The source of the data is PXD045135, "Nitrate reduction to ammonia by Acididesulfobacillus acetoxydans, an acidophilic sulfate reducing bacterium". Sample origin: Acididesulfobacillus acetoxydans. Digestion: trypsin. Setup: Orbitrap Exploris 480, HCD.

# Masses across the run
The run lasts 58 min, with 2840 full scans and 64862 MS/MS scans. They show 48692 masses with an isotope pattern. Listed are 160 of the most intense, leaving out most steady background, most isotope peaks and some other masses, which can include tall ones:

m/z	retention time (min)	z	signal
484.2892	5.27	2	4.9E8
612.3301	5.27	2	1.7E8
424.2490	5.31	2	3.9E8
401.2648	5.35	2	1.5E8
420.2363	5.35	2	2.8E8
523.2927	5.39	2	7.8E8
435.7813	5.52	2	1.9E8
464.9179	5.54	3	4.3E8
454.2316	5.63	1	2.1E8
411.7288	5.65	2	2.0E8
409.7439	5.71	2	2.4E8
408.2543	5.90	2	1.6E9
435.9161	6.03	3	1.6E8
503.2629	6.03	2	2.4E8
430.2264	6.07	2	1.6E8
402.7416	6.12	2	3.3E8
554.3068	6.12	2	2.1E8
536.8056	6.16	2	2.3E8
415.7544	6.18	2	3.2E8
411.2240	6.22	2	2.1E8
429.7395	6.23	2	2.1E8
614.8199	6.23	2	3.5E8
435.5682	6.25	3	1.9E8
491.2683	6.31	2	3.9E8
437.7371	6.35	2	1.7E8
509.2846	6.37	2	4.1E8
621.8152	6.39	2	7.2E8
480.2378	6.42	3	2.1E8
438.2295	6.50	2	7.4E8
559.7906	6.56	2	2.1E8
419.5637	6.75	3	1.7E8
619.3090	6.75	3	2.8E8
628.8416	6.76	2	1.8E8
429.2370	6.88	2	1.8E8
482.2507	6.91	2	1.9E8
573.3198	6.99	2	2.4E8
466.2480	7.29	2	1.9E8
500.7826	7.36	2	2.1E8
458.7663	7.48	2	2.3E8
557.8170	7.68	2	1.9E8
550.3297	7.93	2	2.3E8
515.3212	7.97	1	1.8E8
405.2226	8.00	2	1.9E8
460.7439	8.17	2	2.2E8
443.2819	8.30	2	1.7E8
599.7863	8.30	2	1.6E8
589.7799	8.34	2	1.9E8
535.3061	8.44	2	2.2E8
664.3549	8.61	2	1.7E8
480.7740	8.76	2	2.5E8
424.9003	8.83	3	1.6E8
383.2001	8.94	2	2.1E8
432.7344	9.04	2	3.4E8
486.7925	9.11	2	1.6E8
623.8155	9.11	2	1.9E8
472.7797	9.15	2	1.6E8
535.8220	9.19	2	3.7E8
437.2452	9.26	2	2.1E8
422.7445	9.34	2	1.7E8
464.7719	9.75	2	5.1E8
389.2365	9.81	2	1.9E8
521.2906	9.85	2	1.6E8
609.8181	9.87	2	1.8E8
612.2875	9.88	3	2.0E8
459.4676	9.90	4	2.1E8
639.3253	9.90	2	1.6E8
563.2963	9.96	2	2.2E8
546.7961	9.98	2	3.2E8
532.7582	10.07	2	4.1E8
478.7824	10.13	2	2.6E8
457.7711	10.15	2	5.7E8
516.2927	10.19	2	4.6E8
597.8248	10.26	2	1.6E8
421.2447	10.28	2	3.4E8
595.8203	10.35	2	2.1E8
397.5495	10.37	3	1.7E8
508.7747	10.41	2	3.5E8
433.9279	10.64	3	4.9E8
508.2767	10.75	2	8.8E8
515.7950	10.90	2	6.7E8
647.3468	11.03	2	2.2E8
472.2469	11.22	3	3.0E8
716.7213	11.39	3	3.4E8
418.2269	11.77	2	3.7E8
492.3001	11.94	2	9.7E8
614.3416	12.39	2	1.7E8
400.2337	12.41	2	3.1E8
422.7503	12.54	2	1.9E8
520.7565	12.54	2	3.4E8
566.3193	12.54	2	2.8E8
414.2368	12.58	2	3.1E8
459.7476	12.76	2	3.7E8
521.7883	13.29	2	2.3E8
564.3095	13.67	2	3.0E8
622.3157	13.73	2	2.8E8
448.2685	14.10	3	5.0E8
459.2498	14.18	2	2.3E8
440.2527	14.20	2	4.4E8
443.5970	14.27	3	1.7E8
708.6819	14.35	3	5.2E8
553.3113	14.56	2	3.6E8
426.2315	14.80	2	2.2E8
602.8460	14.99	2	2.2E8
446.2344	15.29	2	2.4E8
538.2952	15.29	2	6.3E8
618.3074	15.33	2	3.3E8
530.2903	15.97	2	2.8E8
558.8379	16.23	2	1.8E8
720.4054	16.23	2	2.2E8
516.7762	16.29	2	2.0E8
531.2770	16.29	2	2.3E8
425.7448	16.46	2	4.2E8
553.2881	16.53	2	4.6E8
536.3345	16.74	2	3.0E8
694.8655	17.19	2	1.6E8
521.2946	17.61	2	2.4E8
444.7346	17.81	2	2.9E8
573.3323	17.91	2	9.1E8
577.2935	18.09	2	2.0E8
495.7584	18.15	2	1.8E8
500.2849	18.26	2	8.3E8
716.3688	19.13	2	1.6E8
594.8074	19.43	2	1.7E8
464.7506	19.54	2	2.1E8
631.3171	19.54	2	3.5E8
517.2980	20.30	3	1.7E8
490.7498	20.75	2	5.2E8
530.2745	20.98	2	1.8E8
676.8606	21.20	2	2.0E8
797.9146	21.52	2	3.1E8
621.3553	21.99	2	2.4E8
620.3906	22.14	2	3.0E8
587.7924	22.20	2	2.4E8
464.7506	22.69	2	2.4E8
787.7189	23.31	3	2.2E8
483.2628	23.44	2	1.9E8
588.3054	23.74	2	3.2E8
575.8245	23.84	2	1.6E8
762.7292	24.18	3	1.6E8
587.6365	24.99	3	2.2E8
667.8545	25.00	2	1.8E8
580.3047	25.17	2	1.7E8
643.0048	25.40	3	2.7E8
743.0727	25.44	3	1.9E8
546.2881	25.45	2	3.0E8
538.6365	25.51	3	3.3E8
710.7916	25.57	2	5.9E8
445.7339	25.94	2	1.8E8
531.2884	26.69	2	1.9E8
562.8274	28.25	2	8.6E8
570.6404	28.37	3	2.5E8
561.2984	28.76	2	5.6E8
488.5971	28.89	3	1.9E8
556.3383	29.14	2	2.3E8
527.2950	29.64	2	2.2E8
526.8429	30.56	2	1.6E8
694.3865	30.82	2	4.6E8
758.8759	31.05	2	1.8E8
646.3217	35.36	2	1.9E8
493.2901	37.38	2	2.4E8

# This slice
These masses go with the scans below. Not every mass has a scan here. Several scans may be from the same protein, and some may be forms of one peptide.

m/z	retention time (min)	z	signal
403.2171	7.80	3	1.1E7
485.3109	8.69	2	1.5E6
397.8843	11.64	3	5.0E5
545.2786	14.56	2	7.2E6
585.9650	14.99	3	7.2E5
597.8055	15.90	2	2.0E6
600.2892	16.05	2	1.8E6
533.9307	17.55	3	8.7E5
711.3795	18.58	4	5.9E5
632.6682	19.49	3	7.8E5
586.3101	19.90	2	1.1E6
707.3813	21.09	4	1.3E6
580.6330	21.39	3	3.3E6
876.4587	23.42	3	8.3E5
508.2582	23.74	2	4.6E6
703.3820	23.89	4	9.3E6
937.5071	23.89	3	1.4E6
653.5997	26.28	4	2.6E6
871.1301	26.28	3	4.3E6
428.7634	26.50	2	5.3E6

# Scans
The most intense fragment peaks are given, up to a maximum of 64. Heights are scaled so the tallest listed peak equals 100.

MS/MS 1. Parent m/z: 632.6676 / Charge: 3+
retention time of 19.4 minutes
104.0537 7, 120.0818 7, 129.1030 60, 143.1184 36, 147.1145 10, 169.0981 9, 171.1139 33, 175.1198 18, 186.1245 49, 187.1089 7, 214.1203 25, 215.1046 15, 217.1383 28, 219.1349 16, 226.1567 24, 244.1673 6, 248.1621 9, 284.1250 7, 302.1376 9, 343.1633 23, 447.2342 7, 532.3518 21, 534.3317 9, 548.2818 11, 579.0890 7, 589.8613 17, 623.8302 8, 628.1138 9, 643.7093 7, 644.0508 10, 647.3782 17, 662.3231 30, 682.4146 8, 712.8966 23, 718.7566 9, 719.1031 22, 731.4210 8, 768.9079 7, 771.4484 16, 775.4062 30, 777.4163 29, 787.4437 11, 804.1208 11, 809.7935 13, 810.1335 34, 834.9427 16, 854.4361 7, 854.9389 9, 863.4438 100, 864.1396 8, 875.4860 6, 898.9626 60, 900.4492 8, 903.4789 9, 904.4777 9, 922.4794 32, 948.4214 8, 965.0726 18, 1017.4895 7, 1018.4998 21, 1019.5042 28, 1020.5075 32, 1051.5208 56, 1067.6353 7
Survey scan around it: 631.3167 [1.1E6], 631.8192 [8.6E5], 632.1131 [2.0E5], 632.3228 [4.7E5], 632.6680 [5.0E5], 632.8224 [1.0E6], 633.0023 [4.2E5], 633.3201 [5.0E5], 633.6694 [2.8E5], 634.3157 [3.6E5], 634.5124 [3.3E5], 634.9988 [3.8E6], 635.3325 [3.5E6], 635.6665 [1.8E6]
First choice: VAGDEMDDAIVAHIKRR (high, 99%)
Protein: Cell shape-determining protein MreB (mreB, A0A8S0W1K4)
Assigned peaks:
104.0537 → imm(M)
143.1184 → a2
171.1139 → b2
175.1198 → y1
343.1633 → b4
532.3518 → y9^2
589.8613 → y10^2
647.3782 → y11^2
712.8966 → y12^2
768.9079 → y13-NH3^2
777.4163 → y13^2
854.4361 → y15-H2O^2
854.9389 → y15-H2O^2 isotope
863.4438 → y15^2
898.9626 → y16^2
Likely co-fragmented peptide: NVEFLNTSNAR, 2+, precursor 632.82. Ions: b2 214.1203, y4 447.2342, y5 548.2818, y6 662.3231, y7 775.4062, y8 922.4794, y9 1051.5208

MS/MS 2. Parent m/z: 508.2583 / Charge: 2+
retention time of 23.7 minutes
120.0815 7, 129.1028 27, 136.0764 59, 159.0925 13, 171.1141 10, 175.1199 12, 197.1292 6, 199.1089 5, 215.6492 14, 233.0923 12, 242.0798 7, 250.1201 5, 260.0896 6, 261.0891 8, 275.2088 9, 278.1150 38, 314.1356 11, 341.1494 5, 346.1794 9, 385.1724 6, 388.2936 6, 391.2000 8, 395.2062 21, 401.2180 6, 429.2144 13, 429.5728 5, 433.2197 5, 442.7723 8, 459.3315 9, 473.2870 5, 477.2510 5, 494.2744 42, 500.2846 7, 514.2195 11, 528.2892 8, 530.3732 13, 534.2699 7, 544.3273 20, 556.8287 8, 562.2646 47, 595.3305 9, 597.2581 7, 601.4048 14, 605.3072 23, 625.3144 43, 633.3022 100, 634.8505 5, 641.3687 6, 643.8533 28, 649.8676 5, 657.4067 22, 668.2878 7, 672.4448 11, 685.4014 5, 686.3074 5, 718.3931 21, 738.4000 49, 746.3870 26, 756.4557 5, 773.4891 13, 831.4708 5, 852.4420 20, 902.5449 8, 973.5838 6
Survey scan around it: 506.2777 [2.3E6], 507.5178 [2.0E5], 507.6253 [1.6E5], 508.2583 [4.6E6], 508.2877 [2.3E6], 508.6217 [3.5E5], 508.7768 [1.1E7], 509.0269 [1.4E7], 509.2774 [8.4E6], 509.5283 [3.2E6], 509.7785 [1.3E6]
First choice: YNLMVGYR (high, 99%)
Protein: Cell shape-determining protein MreB (mreB, A0A8S0W1K4)
Assigned peaks:
136.0764 → imm(Y)
175.1199 → y1
250.1201 → a2
261.0891 → b2-NH3
278.1150 → b2
391.2000 → b3
395.2062 → y3
477.2510 → y4-NH3
494.2744 → y4
625.3144 → y5
738.4000 → y6
852.4420 → y7
Likely co-fragmented peptide: RFEEALPTDAETAAAALKK, 4+, precursor 508.78. Ions: y2 275.2088, y3 388.2936, b3 433.2197, y4 459.3315, b4 562.2646, y6 601.4048, b5 633.3022, y7 672.4448, b6 746.3870, y8 773.4891

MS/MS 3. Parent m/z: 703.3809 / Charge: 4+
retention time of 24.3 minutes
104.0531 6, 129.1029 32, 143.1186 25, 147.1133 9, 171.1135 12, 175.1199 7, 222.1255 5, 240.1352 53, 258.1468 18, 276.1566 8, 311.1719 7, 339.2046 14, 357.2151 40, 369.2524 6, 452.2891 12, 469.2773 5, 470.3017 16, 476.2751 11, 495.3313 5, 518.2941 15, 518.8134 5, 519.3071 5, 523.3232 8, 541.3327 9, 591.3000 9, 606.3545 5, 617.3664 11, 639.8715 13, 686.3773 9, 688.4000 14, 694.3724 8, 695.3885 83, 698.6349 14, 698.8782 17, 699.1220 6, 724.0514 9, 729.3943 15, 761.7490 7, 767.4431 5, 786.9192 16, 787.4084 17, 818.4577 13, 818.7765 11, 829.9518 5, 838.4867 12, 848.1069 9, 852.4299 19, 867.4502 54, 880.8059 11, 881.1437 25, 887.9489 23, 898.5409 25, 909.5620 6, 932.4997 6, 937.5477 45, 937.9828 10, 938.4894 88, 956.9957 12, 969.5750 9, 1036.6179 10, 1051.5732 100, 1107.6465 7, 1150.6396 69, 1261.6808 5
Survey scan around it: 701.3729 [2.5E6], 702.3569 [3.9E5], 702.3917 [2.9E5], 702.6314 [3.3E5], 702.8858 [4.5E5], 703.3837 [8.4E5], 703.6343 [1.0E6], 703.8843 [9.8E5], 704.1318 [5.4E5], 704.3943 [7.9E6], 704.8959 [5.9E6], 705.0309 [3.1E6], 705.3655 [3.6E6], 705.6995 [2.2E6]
First choice: GIVVREPSVVAMDMDNKAPLAVGDKAK (high, 99%)
Protein: Cell shape-determining protein MreB (mreB, A0A8S0W1K4)
Assigned peaks:
104.0531 → imm(M)
129.1029 → y1-H2O
143.1186 → a2
147.1133 → y1
171.1135 → b2
357.2151 → internal SVVA
369.2524 → b4
469.2773 → b9^2
518.2941 → y5
518.8134 → b10^2
606.3545 → y12^2
617.3664 → y6
688.4000 → y7
698.8782 → p-H2O^4
699.1220 → p-NH3^4
729.3943 → y14^2
786.9192 → y15^2
838.4867 → b8
852.4299 → y16^2
880.8059 → y25^3
881.1437 → y25^3 isotope
887.9489 → y17^2
898.5409 → y9
937.5477 → b9
956.9957 → b18^2
969.5750 → y10
1036.6179 → b10
1107.6465 → b11

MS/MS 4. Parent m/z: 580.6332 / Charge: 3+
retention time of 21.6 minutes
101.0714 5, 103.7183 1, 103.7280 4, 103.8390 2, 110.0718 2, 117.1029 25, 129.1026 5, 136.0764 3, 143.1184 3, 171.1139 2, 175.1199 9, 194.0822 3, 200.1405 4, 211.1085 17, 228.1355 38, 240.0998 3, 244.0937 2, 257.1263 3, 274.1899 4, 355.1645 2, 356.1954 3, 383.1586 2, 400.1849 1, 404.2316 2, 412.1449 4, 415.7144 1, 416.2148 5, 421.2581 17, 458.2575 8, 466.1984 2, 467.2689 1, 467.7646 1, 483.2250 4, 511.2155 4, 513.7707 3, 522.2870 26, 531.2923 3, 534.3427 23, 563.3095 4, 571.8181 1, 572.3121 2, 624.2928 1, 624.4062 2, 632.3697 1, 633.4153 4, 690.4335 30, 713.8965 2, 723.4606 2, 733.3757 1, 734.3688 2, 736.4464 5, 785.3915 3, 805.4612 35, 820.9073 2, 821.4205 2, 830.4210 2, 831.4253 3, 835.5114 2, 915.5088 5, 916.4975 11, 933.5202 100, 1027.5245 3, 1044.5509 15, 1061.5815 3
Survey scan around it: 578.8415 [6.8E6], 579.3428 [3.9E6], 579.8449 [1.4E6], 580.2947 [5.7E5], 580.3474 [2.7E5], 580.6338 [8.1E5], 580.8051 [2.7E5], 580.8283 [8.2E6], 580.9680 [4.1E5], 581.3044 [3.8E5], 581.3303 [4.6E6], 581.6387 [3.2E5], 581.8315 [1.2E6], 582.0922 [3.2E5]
Compared with scan 1, this peptide measures about 156.10 Da lighter. Shared peaks include that scan's b2 and y1. Moved by the same mass, divided by the ion's charge: scan 1's y15^2 to 785.3915 (y14^2 here), y16^2 to 820.9073 (y15^2 here).
First choice: VAGDEMDDAIVAHIKR (fairly high, 90%)
Protein: Cell shape-determining protein MreB (mreB, A0A8S0W1K4)
Assigned peaks:
110.0718 → imm(H)
143.1184 → a2
171.1139 → b2
175.1199 → y1
200.1405 → a3
228.1355 → b3
723.4606 → y6
785.3915 → y14^2
820.9073 → y15^2
Likely co-fragmented peptide: VQQDGVIFVR, 2+, precursor 580.83. Ions: y2 274.1899, b3 356.1954, y3 421.2581, y4 534.3427, y5 633.4153, y6 690.4335, y7 805.4612, y8 933.5202, y9 1061.5815

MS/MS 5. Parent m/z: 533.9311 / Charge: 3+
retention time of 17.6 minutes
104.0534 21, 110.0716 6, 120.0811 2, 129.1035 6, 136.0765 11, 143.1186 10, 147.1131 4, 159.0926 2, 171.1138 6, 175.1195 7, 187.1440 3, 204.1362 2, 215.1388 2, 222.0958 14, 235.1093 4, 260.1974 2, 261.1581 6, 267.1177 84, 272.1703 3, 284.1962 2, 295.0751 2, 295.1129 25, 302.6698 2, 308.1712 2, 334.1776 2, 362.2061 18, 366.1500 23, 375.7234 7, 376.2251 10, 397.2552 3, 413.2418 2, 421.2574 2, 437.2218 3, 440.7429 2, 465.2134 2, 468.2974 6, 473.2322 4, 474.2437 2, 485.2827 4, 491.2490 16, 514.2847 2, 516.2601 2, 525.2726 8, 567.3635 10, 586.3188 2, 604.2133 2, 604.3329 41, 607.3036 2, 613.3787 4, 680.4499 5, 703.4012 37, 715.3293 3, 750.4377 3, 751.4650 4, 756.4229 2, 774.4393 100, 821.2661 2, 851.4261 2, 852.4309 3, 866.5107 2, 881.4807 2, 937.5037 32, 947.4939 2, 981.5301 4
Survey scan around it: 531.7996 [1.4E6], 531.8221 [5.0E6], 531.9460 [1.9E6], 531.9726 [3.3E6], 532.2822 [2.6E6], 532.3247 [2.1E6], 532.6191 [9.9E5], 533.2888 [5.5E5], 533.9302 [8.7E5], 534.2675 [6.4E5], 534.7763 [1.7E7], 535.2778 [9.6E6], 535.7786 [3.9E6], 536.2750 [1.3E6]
First choice: VAGDEM[+15.9949]DDAIVAHIK (fairly high, 90%)
Protein: Cell shape-determining protein MreB (mreB, A0A8S0W1K4)
Assigned peaks:
104.0534 → imm(M)
110.0716 → imm(H)
129.1035 → y1-H2O
143.1186 → a2
147.1131 → y1
171.1138 → b2
260.1974 → y2
397.2552 → y3
468.2974 → y4
567.3635 → y5
680.4499 → y6
715.3293 → y13^2
866.5107 → y8
981.5301 → y9
Likely co-fragmented peptide: MYAVIETGGK, 2+, precursor 534.78. Ions: y2 204.1362, y3 261.1581, b2 295.1129, y4 362.2061, b3 366.1500, y5 491.2490, y6 604.3329, y7 703.4012, y8 774.4393, y9 937.5037

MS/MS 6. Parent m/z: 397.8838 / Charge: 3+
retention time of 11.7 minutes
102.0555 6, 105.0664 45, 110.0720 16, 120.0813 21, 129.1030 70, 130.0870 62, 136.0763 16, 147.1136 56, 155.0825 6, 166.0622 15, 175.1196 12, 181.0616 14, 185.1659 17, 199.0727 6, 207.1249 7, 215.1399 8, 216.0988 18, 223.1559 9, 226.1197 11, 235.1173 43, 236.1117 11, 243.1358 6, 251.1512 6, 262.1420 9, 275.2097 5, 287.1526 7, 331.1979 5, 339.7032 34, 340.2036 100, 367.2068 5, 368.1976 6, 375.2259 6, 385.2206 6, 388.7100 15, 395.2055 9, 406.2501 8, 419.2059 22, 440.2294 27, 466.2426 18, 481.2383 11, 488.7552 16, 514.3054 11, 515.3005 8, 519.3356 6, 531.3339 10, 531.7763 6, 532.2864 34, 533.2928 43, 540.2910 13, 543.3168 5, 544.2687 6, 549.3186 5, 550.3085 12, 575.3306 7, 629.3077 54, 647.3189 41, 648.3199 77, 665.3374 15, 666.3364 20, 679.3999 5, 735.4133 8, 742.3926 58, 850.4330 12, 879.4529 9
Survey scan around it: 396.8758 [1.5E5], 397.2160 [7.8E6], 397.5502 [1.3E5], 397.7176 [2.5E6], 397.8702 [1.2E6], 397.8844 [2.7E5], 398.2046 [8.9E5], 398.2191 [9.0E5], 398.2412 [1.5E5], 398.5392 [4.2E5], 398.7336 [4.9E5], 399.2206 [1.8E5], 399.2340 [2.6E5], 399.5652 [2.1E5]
First choice: VLEDSEIMKK (high, 99%)
Protein: Cell shape-determining protein MreB (mreB, A0A8S0W1K4)
Assigned peaks:
102.0555 → imm(E)
129.1030 → y1-H2O
130.0870 → y1-NH3
147.1136 → y1
185.1659 → a2
275.2097 → y2
406.2501 → y3
481.2383 → y8-H2O^2
519.3356 → y4
544.2687 → b5
735.4133 → y6
850.4330 → y7
Likely co-fragmented peptide: SQPHIYAGYR, 3+, precursor 397.87. Ions: y1 175.1196, b2 216.0988, y3 395.2055, y4 466.2426, y5 629.3077, y6 742.3926, y7 879.4529

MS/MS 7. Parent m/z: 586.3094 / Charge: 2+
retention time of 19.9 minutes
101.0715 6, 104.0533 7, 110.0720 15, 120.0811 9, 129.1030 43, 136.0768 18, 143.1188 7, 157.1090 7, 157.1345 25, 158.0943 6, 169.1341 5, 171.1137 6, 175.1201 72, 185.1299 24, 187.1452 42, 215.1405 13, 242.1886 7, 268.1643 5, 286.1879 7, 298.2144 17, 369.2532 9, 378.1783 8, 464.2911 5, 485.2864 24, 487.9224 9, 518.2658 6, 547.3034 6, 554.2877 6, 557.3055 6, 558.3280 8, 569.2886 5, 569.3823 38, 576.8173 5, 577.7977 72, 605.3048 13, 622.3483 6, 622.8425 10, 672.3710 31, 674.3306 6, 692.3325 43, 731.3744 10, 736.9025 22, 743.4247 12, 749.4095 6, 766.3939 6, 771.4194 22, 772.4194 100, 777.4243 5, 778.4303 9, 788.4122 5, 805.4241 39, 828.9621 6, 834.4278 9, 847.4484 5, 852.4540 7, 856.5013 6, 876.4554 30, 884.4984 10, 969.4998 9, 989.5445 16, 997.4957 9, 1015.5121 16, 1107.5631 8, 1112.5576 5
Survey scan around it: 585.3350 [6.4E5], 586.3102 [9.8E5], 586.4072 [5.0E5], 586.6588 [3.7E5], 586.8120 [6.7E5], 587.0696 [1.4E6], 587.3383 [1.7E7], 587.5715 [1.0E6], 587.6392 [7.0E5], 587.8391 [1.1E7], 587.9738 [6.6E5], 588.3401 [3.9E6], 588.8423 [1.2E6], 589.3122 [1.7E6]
Against scan 2, the neutral mass is about 156.10 Da heavier. Shared peaks include that scan's y1 and y7. Shifted by that mass: that scan's b3 to 547.3034 (b4 here).
First choice: RYNLMVGYR (high, 99%)
Protein: Cell shape-determining protein MreB (mreB, A0A8S0W1K4)
Assigned peaks:
104.0533 → imm(M)
136.0768 → imm(Y)
157.1090 → y1-H2O
158.0943 → y1-NH3
175.1201 → y1
378.1783 → y3-NH3
547.3034 → b4
577.7977 → p-NH3^2
777.4243 → b6
834.4278 → b7
852.4540 → y7
969.4998 → a8
997.4957 → b8
1015.5121 → y8
Likely co-fragmented peptide: ERIMAAVLPEKDVDGVHPVNR, 4+, precursor 587.07. Ions: y4 485.2864, y5 622.3483, b7 771.4194, y10 1107.5631

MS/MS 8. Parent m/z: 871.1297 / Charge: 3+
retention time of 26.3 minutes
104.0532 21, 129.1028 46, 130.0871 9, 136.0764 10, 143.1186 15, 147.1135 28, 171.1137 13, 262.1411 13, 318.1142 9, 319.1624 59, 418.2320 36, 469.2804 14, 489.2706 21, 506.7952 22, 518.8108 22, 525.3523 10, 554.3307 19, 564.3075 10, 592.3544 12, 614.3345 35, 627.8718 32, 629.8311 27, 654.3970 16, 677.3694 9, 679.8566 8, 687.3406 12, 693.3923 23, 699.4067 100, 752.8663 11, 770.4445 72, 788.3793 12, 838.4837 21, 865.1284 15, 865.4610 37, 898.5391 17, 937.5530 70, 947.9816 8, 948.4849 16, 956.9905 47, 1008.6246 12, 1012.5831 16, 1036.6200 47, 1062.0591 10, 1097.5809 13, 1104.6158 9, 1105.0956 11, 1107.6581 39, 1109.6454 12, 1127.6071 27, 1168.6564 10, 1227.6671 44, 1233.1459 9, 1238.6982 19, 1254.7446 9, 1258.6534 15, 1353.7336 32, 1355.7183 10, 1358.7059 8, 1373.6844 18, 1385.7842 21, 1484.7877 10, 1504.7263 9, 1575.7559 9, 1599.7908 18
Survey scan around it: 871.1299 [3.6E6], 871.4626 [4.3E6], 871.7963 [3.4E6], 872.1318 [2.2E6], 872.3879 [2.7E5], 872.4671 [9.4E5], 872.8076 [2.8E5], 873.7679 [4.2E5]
Relative to scan 3, the neutral mass is about 199.13 Da lighter. Shared peaks include that scan's b8, b9, b9^2, b10, b10^2, b11, b18^2 and y1. Shifted by that mass: scan 3's y5 to 319.1624 (y3 here), y6 to 418.2320 (y4 here), y7 to 489.2706 (y5 here), y9 to 699.4067 (y7 here), y10 to 770.4445 (y8 here).
First choice: GIVVREPSVVAMDMDNKAPLAVGDK (high, 99%)
Protein: Cell shape-determining protein MreB (mreB, A0A8S0W1K4)
Assigned peaks:
104.0532 → imm(M)
129.1028 → y1-H2O
130.0871 → y1-NH3
143.1186 → a2
147.1135 → y1
171.1137 → b2
262.1411 → y2
318.1142 → internal AMD
319.1624 → y3
418.2320 → y4
469.2804 → b9^2
489.2706 → y5
506.7952 → y10^2
518.8108 → b10^2
525.3523 → b5
554.3307 → b11^2
564.3075 → y11^2
629.8311 → y12^2
654.3970 → b6
677.3694 → b13^2
687.3406 → y13^2
699.4067 → y7
752.8663 → y14^2
770.4445 → y8
788.3793 → y15^2
838.4837 → b8
865.1284 → p-H2O^3
865.4610 → p-NH3^3
898.5391 → y9
937.5530 → b9
947.9816 → b18-H2O^2
948.4849 → b18-NH3^2
956.9905 → b18^2
1008.6246 → a10
1012.5831 → y10
1036.6200 → b10
1062.0591 → b20^2
1097.5809 → b21^2
1107.6581 → b11
1127.6071 → y11
1233.1459 → b24^2
1238.6982 → b12
1258.6534 → y12
1353.7336 → b13
1373.6844 → y13
1504.7263 → y14
1575.7559 → y15
1599.7908 → b15

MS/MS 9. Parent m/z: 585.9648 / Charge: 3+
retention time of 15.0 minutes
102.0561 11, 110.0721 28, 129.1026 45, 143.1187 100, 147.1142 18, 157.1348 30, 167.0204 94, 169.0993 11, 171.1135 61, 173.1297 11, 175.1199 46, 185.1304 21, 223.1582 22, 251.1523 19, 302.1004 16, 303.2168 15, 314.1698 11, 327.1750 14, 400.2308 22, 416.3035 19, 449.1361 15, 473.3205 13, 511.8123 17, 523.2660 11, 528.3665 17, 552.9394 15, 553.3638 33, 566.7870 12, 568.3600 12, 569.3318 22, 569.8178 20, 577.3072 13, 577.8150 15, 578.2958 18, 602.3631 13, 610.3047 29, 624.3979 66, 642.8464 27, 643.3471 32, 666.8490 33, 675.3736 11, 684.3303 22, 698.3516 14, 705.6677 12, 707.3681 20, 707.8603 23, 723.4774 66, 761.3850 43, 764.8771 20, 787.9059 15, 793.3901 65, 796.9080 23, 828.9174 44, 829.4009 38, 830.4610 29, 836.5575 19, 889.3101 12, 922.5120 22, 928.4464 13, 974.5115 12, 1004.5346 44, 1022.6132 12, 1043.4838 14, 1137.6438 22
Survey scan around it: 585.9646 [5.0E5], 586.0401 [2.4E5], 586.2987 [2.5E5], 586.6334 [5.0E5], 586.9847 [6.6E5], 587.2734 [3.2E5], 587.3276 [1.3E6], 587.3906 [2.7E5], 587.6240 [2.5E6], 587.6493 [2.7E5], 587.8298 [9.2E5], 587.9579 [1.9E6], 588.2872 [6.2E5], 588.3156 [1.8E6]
Compared with scan 4, this peptide measures about 15.99 Da heavier. Shared peaks include scan 4's b2, y1 and y6. Moved by the same mass, divided by the ion's charge: scan 4's y14^2 to 793.3901, y15^2 to 828.9174.
First choice: VAGDEM[+15.9949]DDAIVAHIKR (high, 99%)
Protein: Cell shape-determining protein MreB (mreB, A0A8S0W1K4)
Assigned peaks:
102.0561 → imm(E)
110.0721 → imm(H)
143.1187 → a2
171.1135 → b2
175.1199 → y1
302.1004 → internal GDE
303.2168 → y2
416.3035 → y3
449.1361 → internal GDEM[+15.9949]
511.8123 → y9^2
552.9394 → y15^3
553.3638 → y4
569.3318 → y10^2
624.3979 → y5
642.8464 → y11^2
643.3471 → y11^2 isotope
698.3516 → y12-H2O^2
707.3681 → y12^2
723.4774 → y6
764.8771 → y13^2
793.3901 → y14^2
796.9080 → y15-CH4SO^2
828.9174 → y15^2
836.5575 → y7
1022.6132 → y9
1137.6438 → y10

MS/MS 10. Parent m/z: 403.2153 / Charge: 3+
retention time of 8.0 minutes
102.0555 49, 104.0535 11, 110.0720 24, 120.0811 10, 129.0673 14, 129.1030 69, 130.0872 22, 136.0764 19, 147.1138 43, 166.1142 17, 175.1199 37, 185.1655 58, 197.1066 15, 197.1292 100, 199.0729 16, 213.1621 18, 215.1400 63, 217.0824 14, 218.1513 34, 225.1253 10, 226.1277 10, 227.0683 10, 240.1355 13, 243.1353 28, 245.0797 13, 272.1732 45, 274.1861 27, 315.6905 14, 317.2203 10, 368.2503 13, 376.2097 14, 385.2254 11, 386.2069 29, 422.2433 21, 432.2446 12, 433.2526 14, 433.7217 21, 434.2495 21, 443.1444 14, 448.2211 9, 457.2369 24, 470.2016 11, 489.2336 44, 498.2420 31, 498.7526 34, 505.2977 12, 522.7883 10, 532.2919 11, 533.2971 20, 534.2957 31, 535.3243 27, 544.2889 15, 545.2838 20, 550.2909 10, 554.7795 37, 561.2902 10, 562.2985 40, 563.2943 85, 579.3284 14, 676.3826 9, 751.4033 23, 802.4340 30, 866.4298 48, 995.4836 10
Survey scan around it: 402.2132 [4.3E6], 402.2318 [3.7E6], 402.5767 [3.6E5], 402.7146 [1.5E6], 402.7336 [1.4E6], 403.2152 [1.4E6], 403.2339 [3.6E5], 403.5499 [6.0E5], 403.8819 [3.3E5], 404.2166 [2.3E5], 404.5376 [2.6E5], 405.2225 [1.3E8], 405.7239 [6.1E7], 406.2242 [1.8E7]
Against scan 6, this peptide measures about 15.99 Da heavier. Recurring here: scan 6's y1. Shifted by that mass: that scan's y3 to 422.2433, y4 to 535.3243, y6 to 751.4033, y7 to 866.4298.
First choice: VLEDSEIM[+15.9949]KK (high, 99%)
Protein: Cell shape-determining protein MreB (mreB, A0A8S0W1K4)
Assigned peaks:
102.0555 → imm(E)
104.0535 → imm(M)
129.1030 → y1-H2O
130.0872 → y1-NH3
147.1138 → y1
185.1655 → a2
213.1621 → b2
376.2097 → y6^2
422.2433 → y3
433.7217 → y7^2
457.2369 → b4
489.2336 → y8-H2O^2
498.2420 → y8^2
522.7883 → y9-CH4SO^2
535.3243 → y4
554.7795 → y9^2
751.4033 → y6
802.4340 → y7-CH4SO
866.4298 → y7
995.4836 → y8

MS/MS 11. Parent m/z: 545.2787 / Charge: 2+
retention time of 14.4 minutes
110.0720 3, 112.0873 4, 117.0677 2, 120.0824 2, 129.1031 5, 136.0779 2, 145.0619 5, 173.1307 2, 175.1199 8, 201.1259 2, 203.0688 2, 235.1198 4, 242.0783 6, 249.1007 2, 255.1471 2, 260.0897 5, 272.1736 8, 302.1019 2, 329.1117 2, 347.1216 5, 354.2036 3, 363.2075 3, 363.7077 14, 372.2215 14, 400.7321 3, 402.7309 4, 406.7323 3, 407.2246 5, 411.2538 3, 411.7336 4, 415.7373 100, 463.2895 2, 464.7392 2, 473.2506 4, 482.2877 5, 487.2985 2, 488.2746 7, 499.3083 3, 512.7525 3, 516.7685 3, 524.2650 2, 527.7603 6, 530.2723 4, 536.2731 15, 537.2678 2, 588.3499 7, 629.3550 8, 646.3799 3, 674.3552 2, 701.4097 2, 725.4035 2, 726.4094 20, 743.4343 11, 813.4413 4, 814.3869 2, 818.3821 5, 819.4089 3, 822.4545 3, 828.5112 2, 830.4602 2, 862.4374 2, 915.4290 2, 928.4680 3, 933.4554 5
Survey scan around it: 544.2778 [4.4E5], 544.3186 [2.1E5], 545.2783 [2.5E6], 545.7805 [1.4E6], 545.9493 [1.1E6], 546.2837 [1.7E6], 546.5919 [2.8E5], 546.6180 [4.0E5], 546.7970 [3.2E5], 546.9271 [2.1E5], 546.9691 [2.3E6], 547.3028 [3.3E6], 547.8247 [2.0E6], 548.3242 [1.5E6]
First choice: GSDSPFARPR (high, 99%)
Protein: Cell shape-determining protein MreB (mreB, A0A8S0W1K4)
Assigned peaks:
112.0873 → imm(R-NH3)
117.0677 → a2
120.0824 → imm(F)
145.0619 → b2
175.1199 → y1
203.0688 → internal SD
242.0783 → b3-H2O
255.1471 → y2-NH3
260.0897 → b3
272.1736 → y2
329.1117 → b4-H2O
347.1216 → b4
363.7077 → y6-NH3^2
372.2215 → y6^2
406.7323 → y7-H2O^2
407.2246 → y7-NH3^2
411.2538 → y3-NH3
415.7373 → y7^2
464.7392 → y8-NH3^2
473.2506 → y8^2
482.2877 → y4-NH3
499.3083 → y4
516.7685 → y9^2
536.2731 → p-H2O^2
629.3550 → y5-NH3
646.3799 → y5
726.4094 → y6-NH3
743.4343 → y6
813.4413 → y7-NH3
818.3821 → b8
830.4602 → y7
915.4290 → b9
928.4680 → y8-NH3

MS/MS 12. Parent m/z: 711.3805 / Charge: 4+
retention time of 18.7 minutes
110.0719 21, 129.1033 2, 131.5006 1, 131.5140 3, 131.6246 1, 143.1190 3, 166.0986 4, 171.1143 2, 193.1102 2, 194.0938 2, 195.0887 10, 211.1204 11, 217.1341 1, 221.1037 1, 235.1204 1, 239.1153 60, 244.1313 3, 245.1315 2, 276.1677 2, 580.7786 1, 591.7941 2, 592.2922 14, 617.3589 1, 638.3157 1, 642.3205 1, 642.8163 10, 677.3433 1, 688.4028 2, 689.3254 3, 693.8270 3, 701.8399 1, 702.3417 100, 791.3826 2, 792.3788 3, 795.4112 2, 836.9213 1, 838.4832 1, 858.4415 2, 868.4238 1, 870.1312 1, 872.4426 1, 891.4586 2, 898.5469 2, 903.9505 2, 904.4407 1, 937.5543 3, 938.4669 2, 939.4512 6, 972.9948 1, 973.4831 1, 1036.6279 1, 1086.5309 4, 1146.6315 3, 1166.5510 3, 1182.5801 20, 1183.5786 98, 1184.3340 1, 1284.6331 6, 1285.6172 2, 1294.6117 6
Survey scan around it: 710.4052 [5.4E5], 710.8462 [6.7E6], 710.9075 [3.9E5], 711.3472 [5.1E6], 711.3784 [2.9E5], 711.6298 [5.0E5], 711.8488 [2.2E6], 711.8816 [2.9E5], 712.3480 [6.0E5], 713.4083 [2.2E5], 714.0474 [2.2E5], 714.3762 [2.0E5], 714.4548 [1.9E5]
Compared with scan 3, this peptide measures about 32.00 Da heavier. Recurring here: scan 3's b2, b8, b9, b10, y6, y7 and y9. Moved by the same mass, divided by the ion's charge: that scan's b18^2 to 972.9948, y16^2 to 868.4238, y17^2 to 903.9505, y25^3 to 891.4586.
First choice: GIVVREPSVVAM[+15.9949]DM[+15.9949]DNKAPLAVGDKAK (fairly high, 90%)
Protein: Cell shape-determining protein MreB (mreB, A0A8S0W1K4)
Assigned peaks:
129.1033 → y1-H2O
143.1190 → a2
171.1143 → b2
617.3589 → y6
688.4028 → y7
838.4832 → b8
858.4415 → y24^3
868.4238 → y16^2
891.4586 → y25^3
898.5469 → y9
903.9505 → y17^2
937.5543 → b9
972.9948 → b18^2
1036.6279 → b10
1086.5309 → y21-NH3^2

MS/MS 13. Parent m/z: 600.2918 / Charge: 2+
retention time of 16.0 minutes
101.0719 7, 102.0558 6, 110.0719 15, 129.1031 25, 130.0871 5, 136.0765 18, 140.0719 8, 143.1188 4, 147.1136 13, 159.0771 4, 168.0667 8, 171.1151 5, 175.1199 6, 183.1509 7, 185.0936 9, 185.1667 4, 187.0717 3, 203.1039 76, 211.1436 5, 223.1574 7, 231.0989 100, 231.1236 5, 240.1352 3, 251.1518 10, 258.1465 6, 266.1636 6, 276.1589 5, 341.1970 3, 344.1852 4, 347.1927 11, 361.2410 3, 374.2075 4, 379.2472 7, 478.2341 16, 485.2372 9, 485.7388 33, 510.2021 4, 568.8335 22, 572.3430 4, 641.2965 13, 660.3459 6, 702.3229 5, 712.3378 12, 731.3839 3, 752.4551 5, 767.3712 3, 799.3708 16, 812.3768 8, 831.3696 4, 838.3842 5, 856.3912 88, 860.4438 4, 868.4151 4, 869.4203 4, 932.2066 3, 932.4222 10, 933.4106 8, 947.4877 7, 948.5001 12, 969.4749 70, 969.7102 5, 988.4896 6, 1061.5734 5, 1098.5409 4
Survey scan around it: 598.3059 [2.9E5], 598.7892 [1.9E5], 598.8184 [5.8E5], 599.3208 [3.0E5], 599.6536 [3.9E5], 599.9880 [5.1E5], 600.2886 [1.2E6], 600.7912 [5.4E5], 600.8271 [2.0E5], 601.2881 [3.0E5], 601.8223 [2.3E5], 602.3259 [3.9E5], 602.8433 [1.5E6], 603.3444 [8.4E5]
First choice: TEIGSAYMAEK (high, 99%)
Protein: Cell shape-determining protein MreB (mreB, A0A8S0W1K4)
Assigned peaks:
102.0558 → imm(E)
129.1031 → y1-H2O
130.0871 → y1-NH3
136.0765 → imm(Y)
143.1188 → internal IG-CO
147.1136 → y1
159.0771 → internal SA
171.1151 → internal IG
203.1039 → a2
231.0989 → b2
258.1465 → y2-H2O
276.1589 → y2
344.1852 → b3
347.1927 → y3
478.2341 → y4
485.2372 → y9^2
641.2965 → y5
712.3378 → y6
799.3708 → y7
838.3842 → y8-H2O
856.3912 → y8
969.4749 → y9
Likely co-fragmented peptide: KHIPIYLTEDM[+15.9949]VGHK, 3+, precursor 599.65. Ions: b2 266.1636, y3 341.1970, b3 379.2472, y6 702.3229, y7 831.3696, y8 932.4222

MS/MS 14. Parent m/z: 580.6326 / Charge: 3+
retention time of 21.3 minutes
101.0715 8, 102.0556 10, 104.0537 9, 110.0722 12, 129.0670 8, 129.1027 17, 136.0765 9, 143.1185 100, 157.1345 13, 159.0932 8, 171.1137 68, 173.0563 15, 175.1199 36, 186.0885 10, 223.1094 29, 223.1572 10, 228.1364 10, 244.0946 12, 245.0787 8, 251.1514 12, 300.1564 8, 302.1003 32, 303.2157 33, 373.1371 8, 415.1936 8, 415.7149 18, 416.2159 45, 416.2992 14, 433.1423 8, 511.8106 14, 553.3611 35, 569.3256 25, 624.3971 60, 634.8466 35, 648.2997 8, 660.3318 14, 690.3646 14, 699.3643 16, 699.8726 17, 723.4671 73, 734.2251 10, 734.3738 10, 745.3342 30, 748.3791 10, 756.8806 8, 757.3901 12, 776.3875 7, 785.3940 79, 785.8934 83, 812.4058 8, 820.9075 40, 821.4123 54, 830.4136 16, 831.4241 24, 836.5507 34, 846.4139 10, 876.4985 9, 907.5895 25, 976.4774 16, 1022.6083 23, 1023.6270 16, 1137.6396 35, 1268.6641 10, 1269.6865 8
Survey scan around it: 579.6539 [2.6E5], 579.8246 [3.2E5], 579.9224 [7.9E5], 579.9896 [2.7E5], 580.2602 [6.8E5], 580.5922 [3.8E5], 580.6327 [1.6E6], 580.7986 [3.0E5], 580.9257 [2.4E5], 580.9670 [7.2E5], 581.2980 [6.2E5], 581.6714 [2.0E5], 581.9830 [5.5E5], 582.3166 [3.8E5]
The same precursor as scan 4 and at about the same time. Recurring here: that scan's b2, b3, y1, y6, y14^2 and y15^2.
First choice: VAGDEMDDAIVAHIKR (high, 99%)
Protein: Cell shape-determining protein MreB (mreB, A0A8S0W1K4)
Assigned peaks:
101.0715 → internal AG-CO
102.0556 → imm(E)
104.0537 → imm(M)
110.0722 → imm(H)
129.0670 → internal AG
143.1185 → a2
171.1137 → b2
173.0563 → internal GD
175.1199 → y1
223.1572 → internal HI-CO
228.1364 → b3
244.0946 → internal AGD
245.0787 → internal DE
251.1514 → internal HI
300.1564 → internal DAI
302.1003 → internal GDE
303.2157 → y2
373.1371 → internal AGDE
416.2992 → y3
433.1423 → internal GDEM
511.8106 → y9^2
553.3611 → y4
569.3256 → y10^2
624.3971 → y5
634.8466 → y11^2
690.3646 → y12-H2O^2
699.3643 → y12^2
699.8726 → y12^2 isotope
723.4671 → y6
756.8806 → y13^2
776.3875 → y14-H2O^2
785.3940 → y14^2
785.8934 → y14^2 isotope
812.4058 → y15-NH3^2
820.9075 → y15^2
821.4123 → y15^2 isotope
836.5507 → y7
907.5895 → y8
1022.6083 → y9
1137.6396 → y10

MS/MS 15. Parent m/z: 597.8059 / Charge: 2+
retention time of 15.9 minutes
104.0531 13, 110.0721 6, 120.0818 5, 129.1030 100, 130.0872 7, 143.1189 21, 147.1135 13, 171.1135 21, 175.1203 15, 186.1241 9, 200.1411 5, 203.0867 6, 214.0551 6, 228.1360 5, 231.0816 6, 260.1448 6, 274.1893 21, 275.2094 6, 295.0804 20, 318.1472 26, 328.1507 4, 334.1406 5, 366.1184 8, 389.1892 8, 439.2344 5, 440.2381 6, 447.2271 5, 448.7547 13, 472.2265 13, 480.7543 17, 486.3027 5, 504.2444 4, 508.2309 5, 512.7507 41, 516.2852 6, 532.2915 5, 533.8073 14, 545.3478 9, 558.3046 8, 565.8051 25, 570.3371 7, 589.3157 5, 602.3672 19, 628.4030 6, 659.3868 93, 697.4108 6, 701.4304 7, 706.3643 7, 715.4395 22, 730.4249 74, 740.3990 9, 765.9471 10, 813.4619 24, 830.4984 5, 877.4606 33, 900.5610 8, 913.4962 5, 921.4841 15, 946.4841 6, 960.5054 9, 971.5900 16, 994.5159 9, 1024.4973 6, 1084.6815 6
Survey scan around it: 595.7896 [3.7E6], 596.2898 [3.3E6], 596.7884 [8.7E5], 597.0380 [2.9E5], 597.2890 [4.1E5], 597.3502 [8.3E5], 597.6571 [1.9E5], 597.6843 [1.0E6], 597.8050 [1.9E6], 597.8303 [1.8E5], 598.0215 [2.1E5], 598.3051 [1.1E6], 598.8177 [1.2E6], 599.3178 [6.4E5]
First choice: GIM[+15.9949]M[+15.9949]AGGGSLLR (high, 99%)
Protein: Cell shape-determining protein MreB (mreB, A0A8S0W1K4)
Assigned peaks:
104.0531 → imm(M)
143.1189 → a2
171.1135 → b2
175.1203 → y1
295.0804 → internal M[+15.9949]M[+15.9949]
318.1472 → b3
366.1184 → internal M[+15.9949]M[+15.9949]A
439.2344 → y9^2
472.2265 → b5-CH4SO
480.7543 → y10-CH4SO^2
504.2444 → y10-NH3^2
512.7507 → y10^2
545.3478 → y5
565.8051 → p-CH4SO^2
602.3672 → y6
659.3868 → y7
730.4249 → y8
813.4619 → y9-CH4SO
877.4606 → y9
1024.4973 → y10
Likely co-fragmented peptide: MKEFGLIAGKPETIKK, 3+, precursor 597.35. Ions: y1 147.1135, b2 260.1448, y2 275.2094, b3 389.1892, b6 706.3643, y6 715.4395, y8 900.5610, y9 971.5900, y10 1084.6815

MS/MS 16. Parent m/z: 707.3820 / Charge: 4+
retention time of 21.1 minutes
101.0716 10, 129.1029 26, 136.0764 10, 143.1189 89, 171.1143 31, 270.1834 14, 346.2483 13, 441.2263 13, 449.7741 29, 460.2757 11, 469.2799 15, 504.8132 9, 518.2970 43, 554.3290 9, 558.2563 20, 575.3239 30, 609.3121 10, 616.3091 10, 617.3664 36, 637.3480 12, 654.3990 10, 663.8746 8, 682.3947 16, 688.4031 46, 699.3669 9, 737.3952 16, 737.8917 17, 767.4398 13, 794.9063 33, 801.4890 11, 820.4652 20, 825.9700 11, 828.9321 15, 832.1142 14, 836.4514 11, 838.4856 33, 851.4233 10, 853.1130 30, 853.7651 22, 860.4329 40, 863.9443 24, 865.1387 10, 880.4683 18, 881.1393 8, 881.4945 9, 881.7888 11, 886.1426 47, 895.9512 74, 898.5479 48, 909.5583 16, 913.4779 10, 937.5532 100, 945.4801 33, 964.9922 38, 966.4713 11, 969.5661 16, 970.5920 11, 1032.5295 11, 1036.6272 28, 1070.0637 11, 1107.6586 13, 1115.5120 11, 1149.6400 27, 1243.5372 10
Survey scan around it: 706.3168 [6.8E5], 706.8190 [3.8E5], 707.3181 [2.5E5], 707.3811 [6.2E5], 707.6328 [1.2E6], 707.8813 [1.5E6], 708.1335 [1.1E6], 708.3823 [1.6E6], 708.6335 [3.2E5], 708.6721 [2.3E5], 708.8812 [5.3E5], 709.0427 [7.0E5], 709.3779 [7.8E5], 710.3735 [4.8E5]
Compared with scan 12, the neutral mass is about 15.99 Da lighter. Recurring here: that scan's b2, b8, b9, b10, y6, y7 and y9. Moved by the same mass, divided by the ion's charge: scan 12's b18^2 to 964.9922, y16^2 to 860.4329, y17^2 to 895.9512, y24^3 to 853.1130, y25^3 to 886.1426.
First choice: GIVVREPSVVAMDM[+15.9949]DNKAPLAVGDKAK (high, 98%)
Protein: Cell shape-determining protein MreB (mreB, A0A8S0W1K4)
Assigned peaks:
129.1029 → y1-H2O
143.1189 → a2
171.1143 → b2
270.1834 → b3
346.2483 → y3
449.7741 → y9^2
460.2757 → b9-H2O^2
469.2799 → b9^2
518.2970 → y5
554.3290 → b11^2
617.3664 → y6
654.3990 → b6
663.8746 → y13^2
688.4031 → y7
737.3952 → y14^2
737.8917 → y14^2 isotope
794.9063 → y15^2
801.4890 → y8
820.4652 → b8-H2O
838.4856 → b8
851.4233 → y16-H2O^2
853.1130 → y24^3
860.4329 → y16^2
863.9443 → y17-CH4SO^2
886.1426 → y25^3
895.9512 → y17^2
898.5479 → y9
909.5583 → a9
937.5532 → b9
945.4801 → y18^2
964.9922 → b18^2
969.5661 → y10
1036.6272 → b10
1070.0637 → b20^2
1107.6586 → b11

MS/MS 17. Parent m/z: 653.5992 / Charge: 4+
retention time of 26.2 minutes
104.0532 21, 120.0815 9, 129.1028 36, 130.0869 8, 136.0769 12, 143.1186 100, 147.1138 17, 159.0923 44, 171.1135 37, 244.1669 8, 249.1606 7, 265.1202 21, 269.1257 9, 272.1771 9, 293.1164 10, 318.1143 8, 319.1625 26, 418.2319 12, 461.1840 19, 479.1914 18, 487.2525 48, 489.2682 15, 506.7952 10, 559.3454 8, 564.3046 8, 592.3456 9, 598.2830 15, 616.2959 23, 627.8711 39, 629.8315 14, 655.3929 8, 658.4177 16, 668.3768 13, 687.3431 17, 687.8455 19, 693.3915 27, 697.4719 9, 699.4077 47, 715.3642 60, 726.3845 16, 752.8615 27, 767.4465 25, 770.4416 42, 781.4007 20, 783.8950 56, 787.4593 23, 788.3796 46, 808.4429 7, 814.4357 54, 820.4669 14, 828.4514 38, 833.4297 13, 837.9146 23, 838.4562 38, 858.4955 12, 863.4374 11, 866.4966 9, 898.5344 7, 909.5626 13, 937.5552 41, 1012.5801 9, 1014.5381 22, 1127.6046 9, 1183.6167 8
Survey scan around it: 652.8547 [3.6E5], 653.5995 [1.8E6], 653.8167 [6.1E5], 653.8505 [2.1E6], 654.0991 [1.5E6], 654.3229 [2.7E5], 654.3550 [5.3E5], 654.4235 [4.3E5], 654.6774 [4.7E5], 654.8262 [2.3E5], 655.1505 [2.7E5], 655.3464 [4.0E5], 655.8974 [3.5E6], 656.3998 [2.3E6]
Same neutral mass as scan 8, in a different charge state and at about the same time. Recurring here: scan 8's y10, y10^2, y11, y11^2, y12^2, y13^2, y14^2 and y15^2.
First choice: GIVVREPSVVAMDMDNKAPLAVGDK (high, 99%)
Protein: Cell shape-determining protein MreB (mreB, A0A8S0W1K4)
Assigned peaks:
104.0532 → imm(M)
129.1028 → y1-H2O
130.0869 → y1-NH3
143.1186 → a2
147.1138 → y1
171.1135 → b2
318.1143 → internal AMD
319.1625 → y3
418.2319 → y4
489.2682 → y5
506.7952 → y10^2
564.3046 → y11^2
629.8315 → y12^2
687.3431 → y13^2
687.8455 → y13^2 isotope
699.4077 → y7
752.8615 → y14^2
770.4416 → y8
781.4007 → y22^3
788.3796 → y15^2
814.4357 → y23^3
820.4669 → b8-H2O
837.9146 → y16^2
898.5344 → y9
937.5552 → b9
1012.5801 → y10
1127.6046 → y11
Likely co-fragmented peptide: EYWIVEPENK, 2+, precursor 653.82. Ions: b2 293.1164, b3 479.1914, y4 487.2525, y5 616.2959, y6 715.3642, y7 828.4514

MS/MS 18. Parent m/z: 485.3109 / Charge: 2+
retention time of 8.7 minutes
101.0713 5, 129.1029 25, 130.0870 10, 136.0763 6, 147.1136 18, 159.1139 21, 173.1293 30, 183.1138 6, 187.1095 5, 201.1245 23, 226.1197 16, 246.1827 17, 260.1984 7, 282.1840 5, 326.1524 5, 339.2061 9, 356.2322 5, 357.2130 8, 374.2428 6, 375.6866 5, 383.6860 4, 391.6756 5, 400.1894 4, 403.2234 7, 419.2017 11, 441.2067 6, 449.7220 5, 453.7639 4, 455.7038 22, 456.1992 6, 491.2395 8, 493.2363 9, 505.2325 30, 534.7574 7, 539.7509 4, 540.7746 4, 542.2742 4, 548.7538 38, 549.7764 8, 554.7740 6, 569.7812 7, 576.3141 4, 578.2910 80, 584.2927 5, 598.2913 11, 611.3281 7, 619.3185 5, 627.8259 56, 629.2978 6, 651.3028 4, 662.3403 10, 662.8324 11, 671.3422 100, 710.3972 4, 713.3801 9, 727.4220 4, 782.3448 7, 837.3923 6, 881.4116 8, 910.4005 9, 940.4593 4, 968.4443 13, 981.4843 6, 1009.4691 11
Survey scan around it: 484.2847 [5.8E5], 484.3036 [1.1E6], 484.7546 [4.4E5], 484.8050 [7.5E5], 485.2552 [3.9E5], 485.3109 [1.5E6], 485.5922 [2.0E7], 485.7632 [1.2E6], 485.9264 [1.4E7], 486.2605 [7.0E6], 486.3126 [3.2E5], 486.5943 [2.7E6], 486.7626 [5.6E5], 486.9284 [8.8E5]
First choice: KIK[+42.0106]SPNLK (very low, 20%) or K[+42.0106]IKSPNLK (very low, 20%) or none of these (low, 60%)
Protein: Bacillus/Clostridium Ger spore germination protein (DEACI_4157, A0A8S0WRJ0), if the peptide is right
Assigned peaks (first sequence):
129.1029 → y1-H2O
130.0870 → y1-NH3
147.1136 → y1
260.1984 → y2
356.2322 → y3-H2O
357.2130 → y3-NH3
374.2428 → y3

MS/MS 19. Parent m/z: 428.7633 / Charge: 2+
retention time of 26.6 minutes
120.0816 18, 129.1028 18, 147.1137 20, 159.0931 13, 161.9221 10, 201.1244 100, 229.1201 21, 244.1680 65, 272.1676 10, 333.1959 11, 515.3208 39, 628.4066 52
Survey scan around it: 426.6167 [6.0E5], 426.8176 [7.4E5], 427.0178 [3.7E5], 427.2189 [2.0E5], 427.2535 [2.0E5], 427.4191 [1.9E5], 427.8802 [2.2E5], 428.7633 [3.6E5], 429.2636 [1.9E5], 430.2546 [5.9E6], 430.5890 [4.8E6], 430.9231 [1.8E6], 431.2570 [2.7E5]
First choice: DLLTGLPK (high, 99%)
Protein: Cell shape-determining protein MreB (mreB, A0A8S0W1K4)
Assigned peaks:
129.1028 → y1-H2O
147.1137 → y1
201.1244 → a2
229.1201 → b2
244.1680 → y2
515.3208 → y5
628.4066 → y6

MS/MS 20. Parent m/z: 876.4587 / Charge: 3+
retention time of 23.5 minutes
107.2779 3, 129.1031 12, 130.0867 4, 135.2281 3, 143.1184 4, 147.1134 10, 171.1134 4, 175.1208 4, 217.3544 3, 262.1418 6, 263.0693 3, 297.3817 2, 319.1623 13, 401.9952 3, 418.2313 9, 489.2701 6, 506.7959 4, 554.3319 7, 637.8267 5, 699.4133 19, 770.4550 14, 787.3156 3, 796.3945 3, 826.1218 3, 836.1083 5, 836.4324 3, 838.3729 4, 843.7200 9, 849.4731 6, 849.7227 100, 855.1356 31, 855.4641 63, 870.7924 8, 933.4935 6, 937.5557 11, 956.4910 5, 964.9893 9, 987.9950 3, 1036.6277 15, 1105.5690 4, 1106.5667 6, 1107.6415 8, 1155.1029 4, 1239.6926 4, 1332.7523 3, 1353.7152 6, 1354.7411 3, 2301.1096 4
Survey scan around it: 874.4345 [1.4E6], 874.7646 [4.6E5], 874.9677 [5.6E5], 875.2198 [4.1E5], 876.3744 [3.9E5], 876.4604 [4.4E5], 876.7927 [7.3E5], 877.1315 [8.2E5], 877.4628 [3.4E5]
Compared with scan 17, the neutral mass is about 15.99 Da heavier. Shared peaks include that scan's b9, y1, y3, y4, y5, y7, y8 and y10^2. Moved by the same mass, divided by the ion's charge: that scan's y12^2 to 637.8267.
First choice: GIVVREPSVVAMDM[+15.9949]DNKAPLAVGDK (high, 98%)
Protein: Cell shape-determining protein MreB (mreB, A0A8S0W1K4)
Assigned peaks:
129.1031 → y1-H2O
130.0867 → y1-NH3
143.1184 → a2
147.1134 → y1
171.1134 → b2
262.1418 → y2
319.1623 → y3
418.2313 → y4
489.2701 → y5
506.7959 → y10^2
554.3319 → b11^2
637.8267 → y12^2
699.4133 → y7
770.4550 → y8
870.7924 → p-NH3^3
937.5557 → b9
964.9893 → b18^2
1036.6277 → b10
1105.5690 → b21^2
1107.6415 → b11
1155.1029 → b22^2
1353.7152 → b13

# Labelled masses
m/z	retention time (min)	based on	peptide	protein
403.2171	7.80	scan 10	VLEDSEIM[+15.9949]KK	mreB
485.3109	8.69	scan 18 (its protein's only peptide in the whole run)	KIK[+42.0106]SPNLK (only a guess)	Bacillus/Clostridium Ger spore germination protein (A0A8S0WRJ0), if the peptide is right (rests on one peptide)
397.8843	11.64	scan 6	VLEDSEIMKK	mreB
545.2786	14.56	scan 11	GSDSPFARPR	mreB
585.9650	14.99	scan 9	VAGDEM[+15.9949]DDAIVAHIKR	mreB
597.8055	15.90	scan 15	GIM[+15.9949]M[+15.9949]AGGGSLLR	mreB
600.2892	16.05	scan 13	TEIGSAYMAEK	mreB
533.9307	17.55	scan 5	VAGDEM[+15.9949]DDAIVAHIK	mreB
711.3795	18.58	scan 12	GIVVREPSVVAM[+15.9949]DM[+15.9949]DNKAPLAVGDKAK	mreB
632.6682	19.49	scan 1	VAGDEMDDAIVAHIKRR	mreB
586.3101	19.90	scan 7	RYNLMVGYR	mreB
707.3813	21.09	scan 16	GIVVREPSVVAMDM[+15.9949]DNKAPLAVGDKAK	mreB
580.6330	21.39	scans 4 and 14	VAGDEMDDAIVAHIKR	mreB
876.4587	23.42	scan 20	GIVVREPSVVAMDM[+15.9949]DNKAPLAVGDK	mreB
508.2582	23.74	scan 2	YNLMVGYR	mreB
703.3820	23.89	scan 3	GIVVREPSVVAMDMDNKAPLAVGDKAK	mreB
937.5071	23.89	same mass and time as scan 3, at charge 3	GIVVREPSVVAMDMDNKAPLAVGDKAK	mreB
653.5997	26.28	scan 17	GIVVREPSVVAMDMDNKAPLAVGDK	mreB
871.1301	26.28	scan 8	GIVVREPSVVAMDMDNKAPLAVGDK	mreB
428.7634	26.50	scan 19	DLLTGLPK	mreB

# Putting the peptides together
- Scans 1, 2, 3, 4, 5, 6, 7, 8, 9, 10, 11, 12, 13, 14, 15, 16, 17, 19 and 20: 12 peptides of Cell shape-determining protein MreB (mreB, A0A8S0W1K4). These scans cover residues 24-50, 90-99, 179-203, 210-220, 230-237, 280-291 and 322-331 of its 338 residues.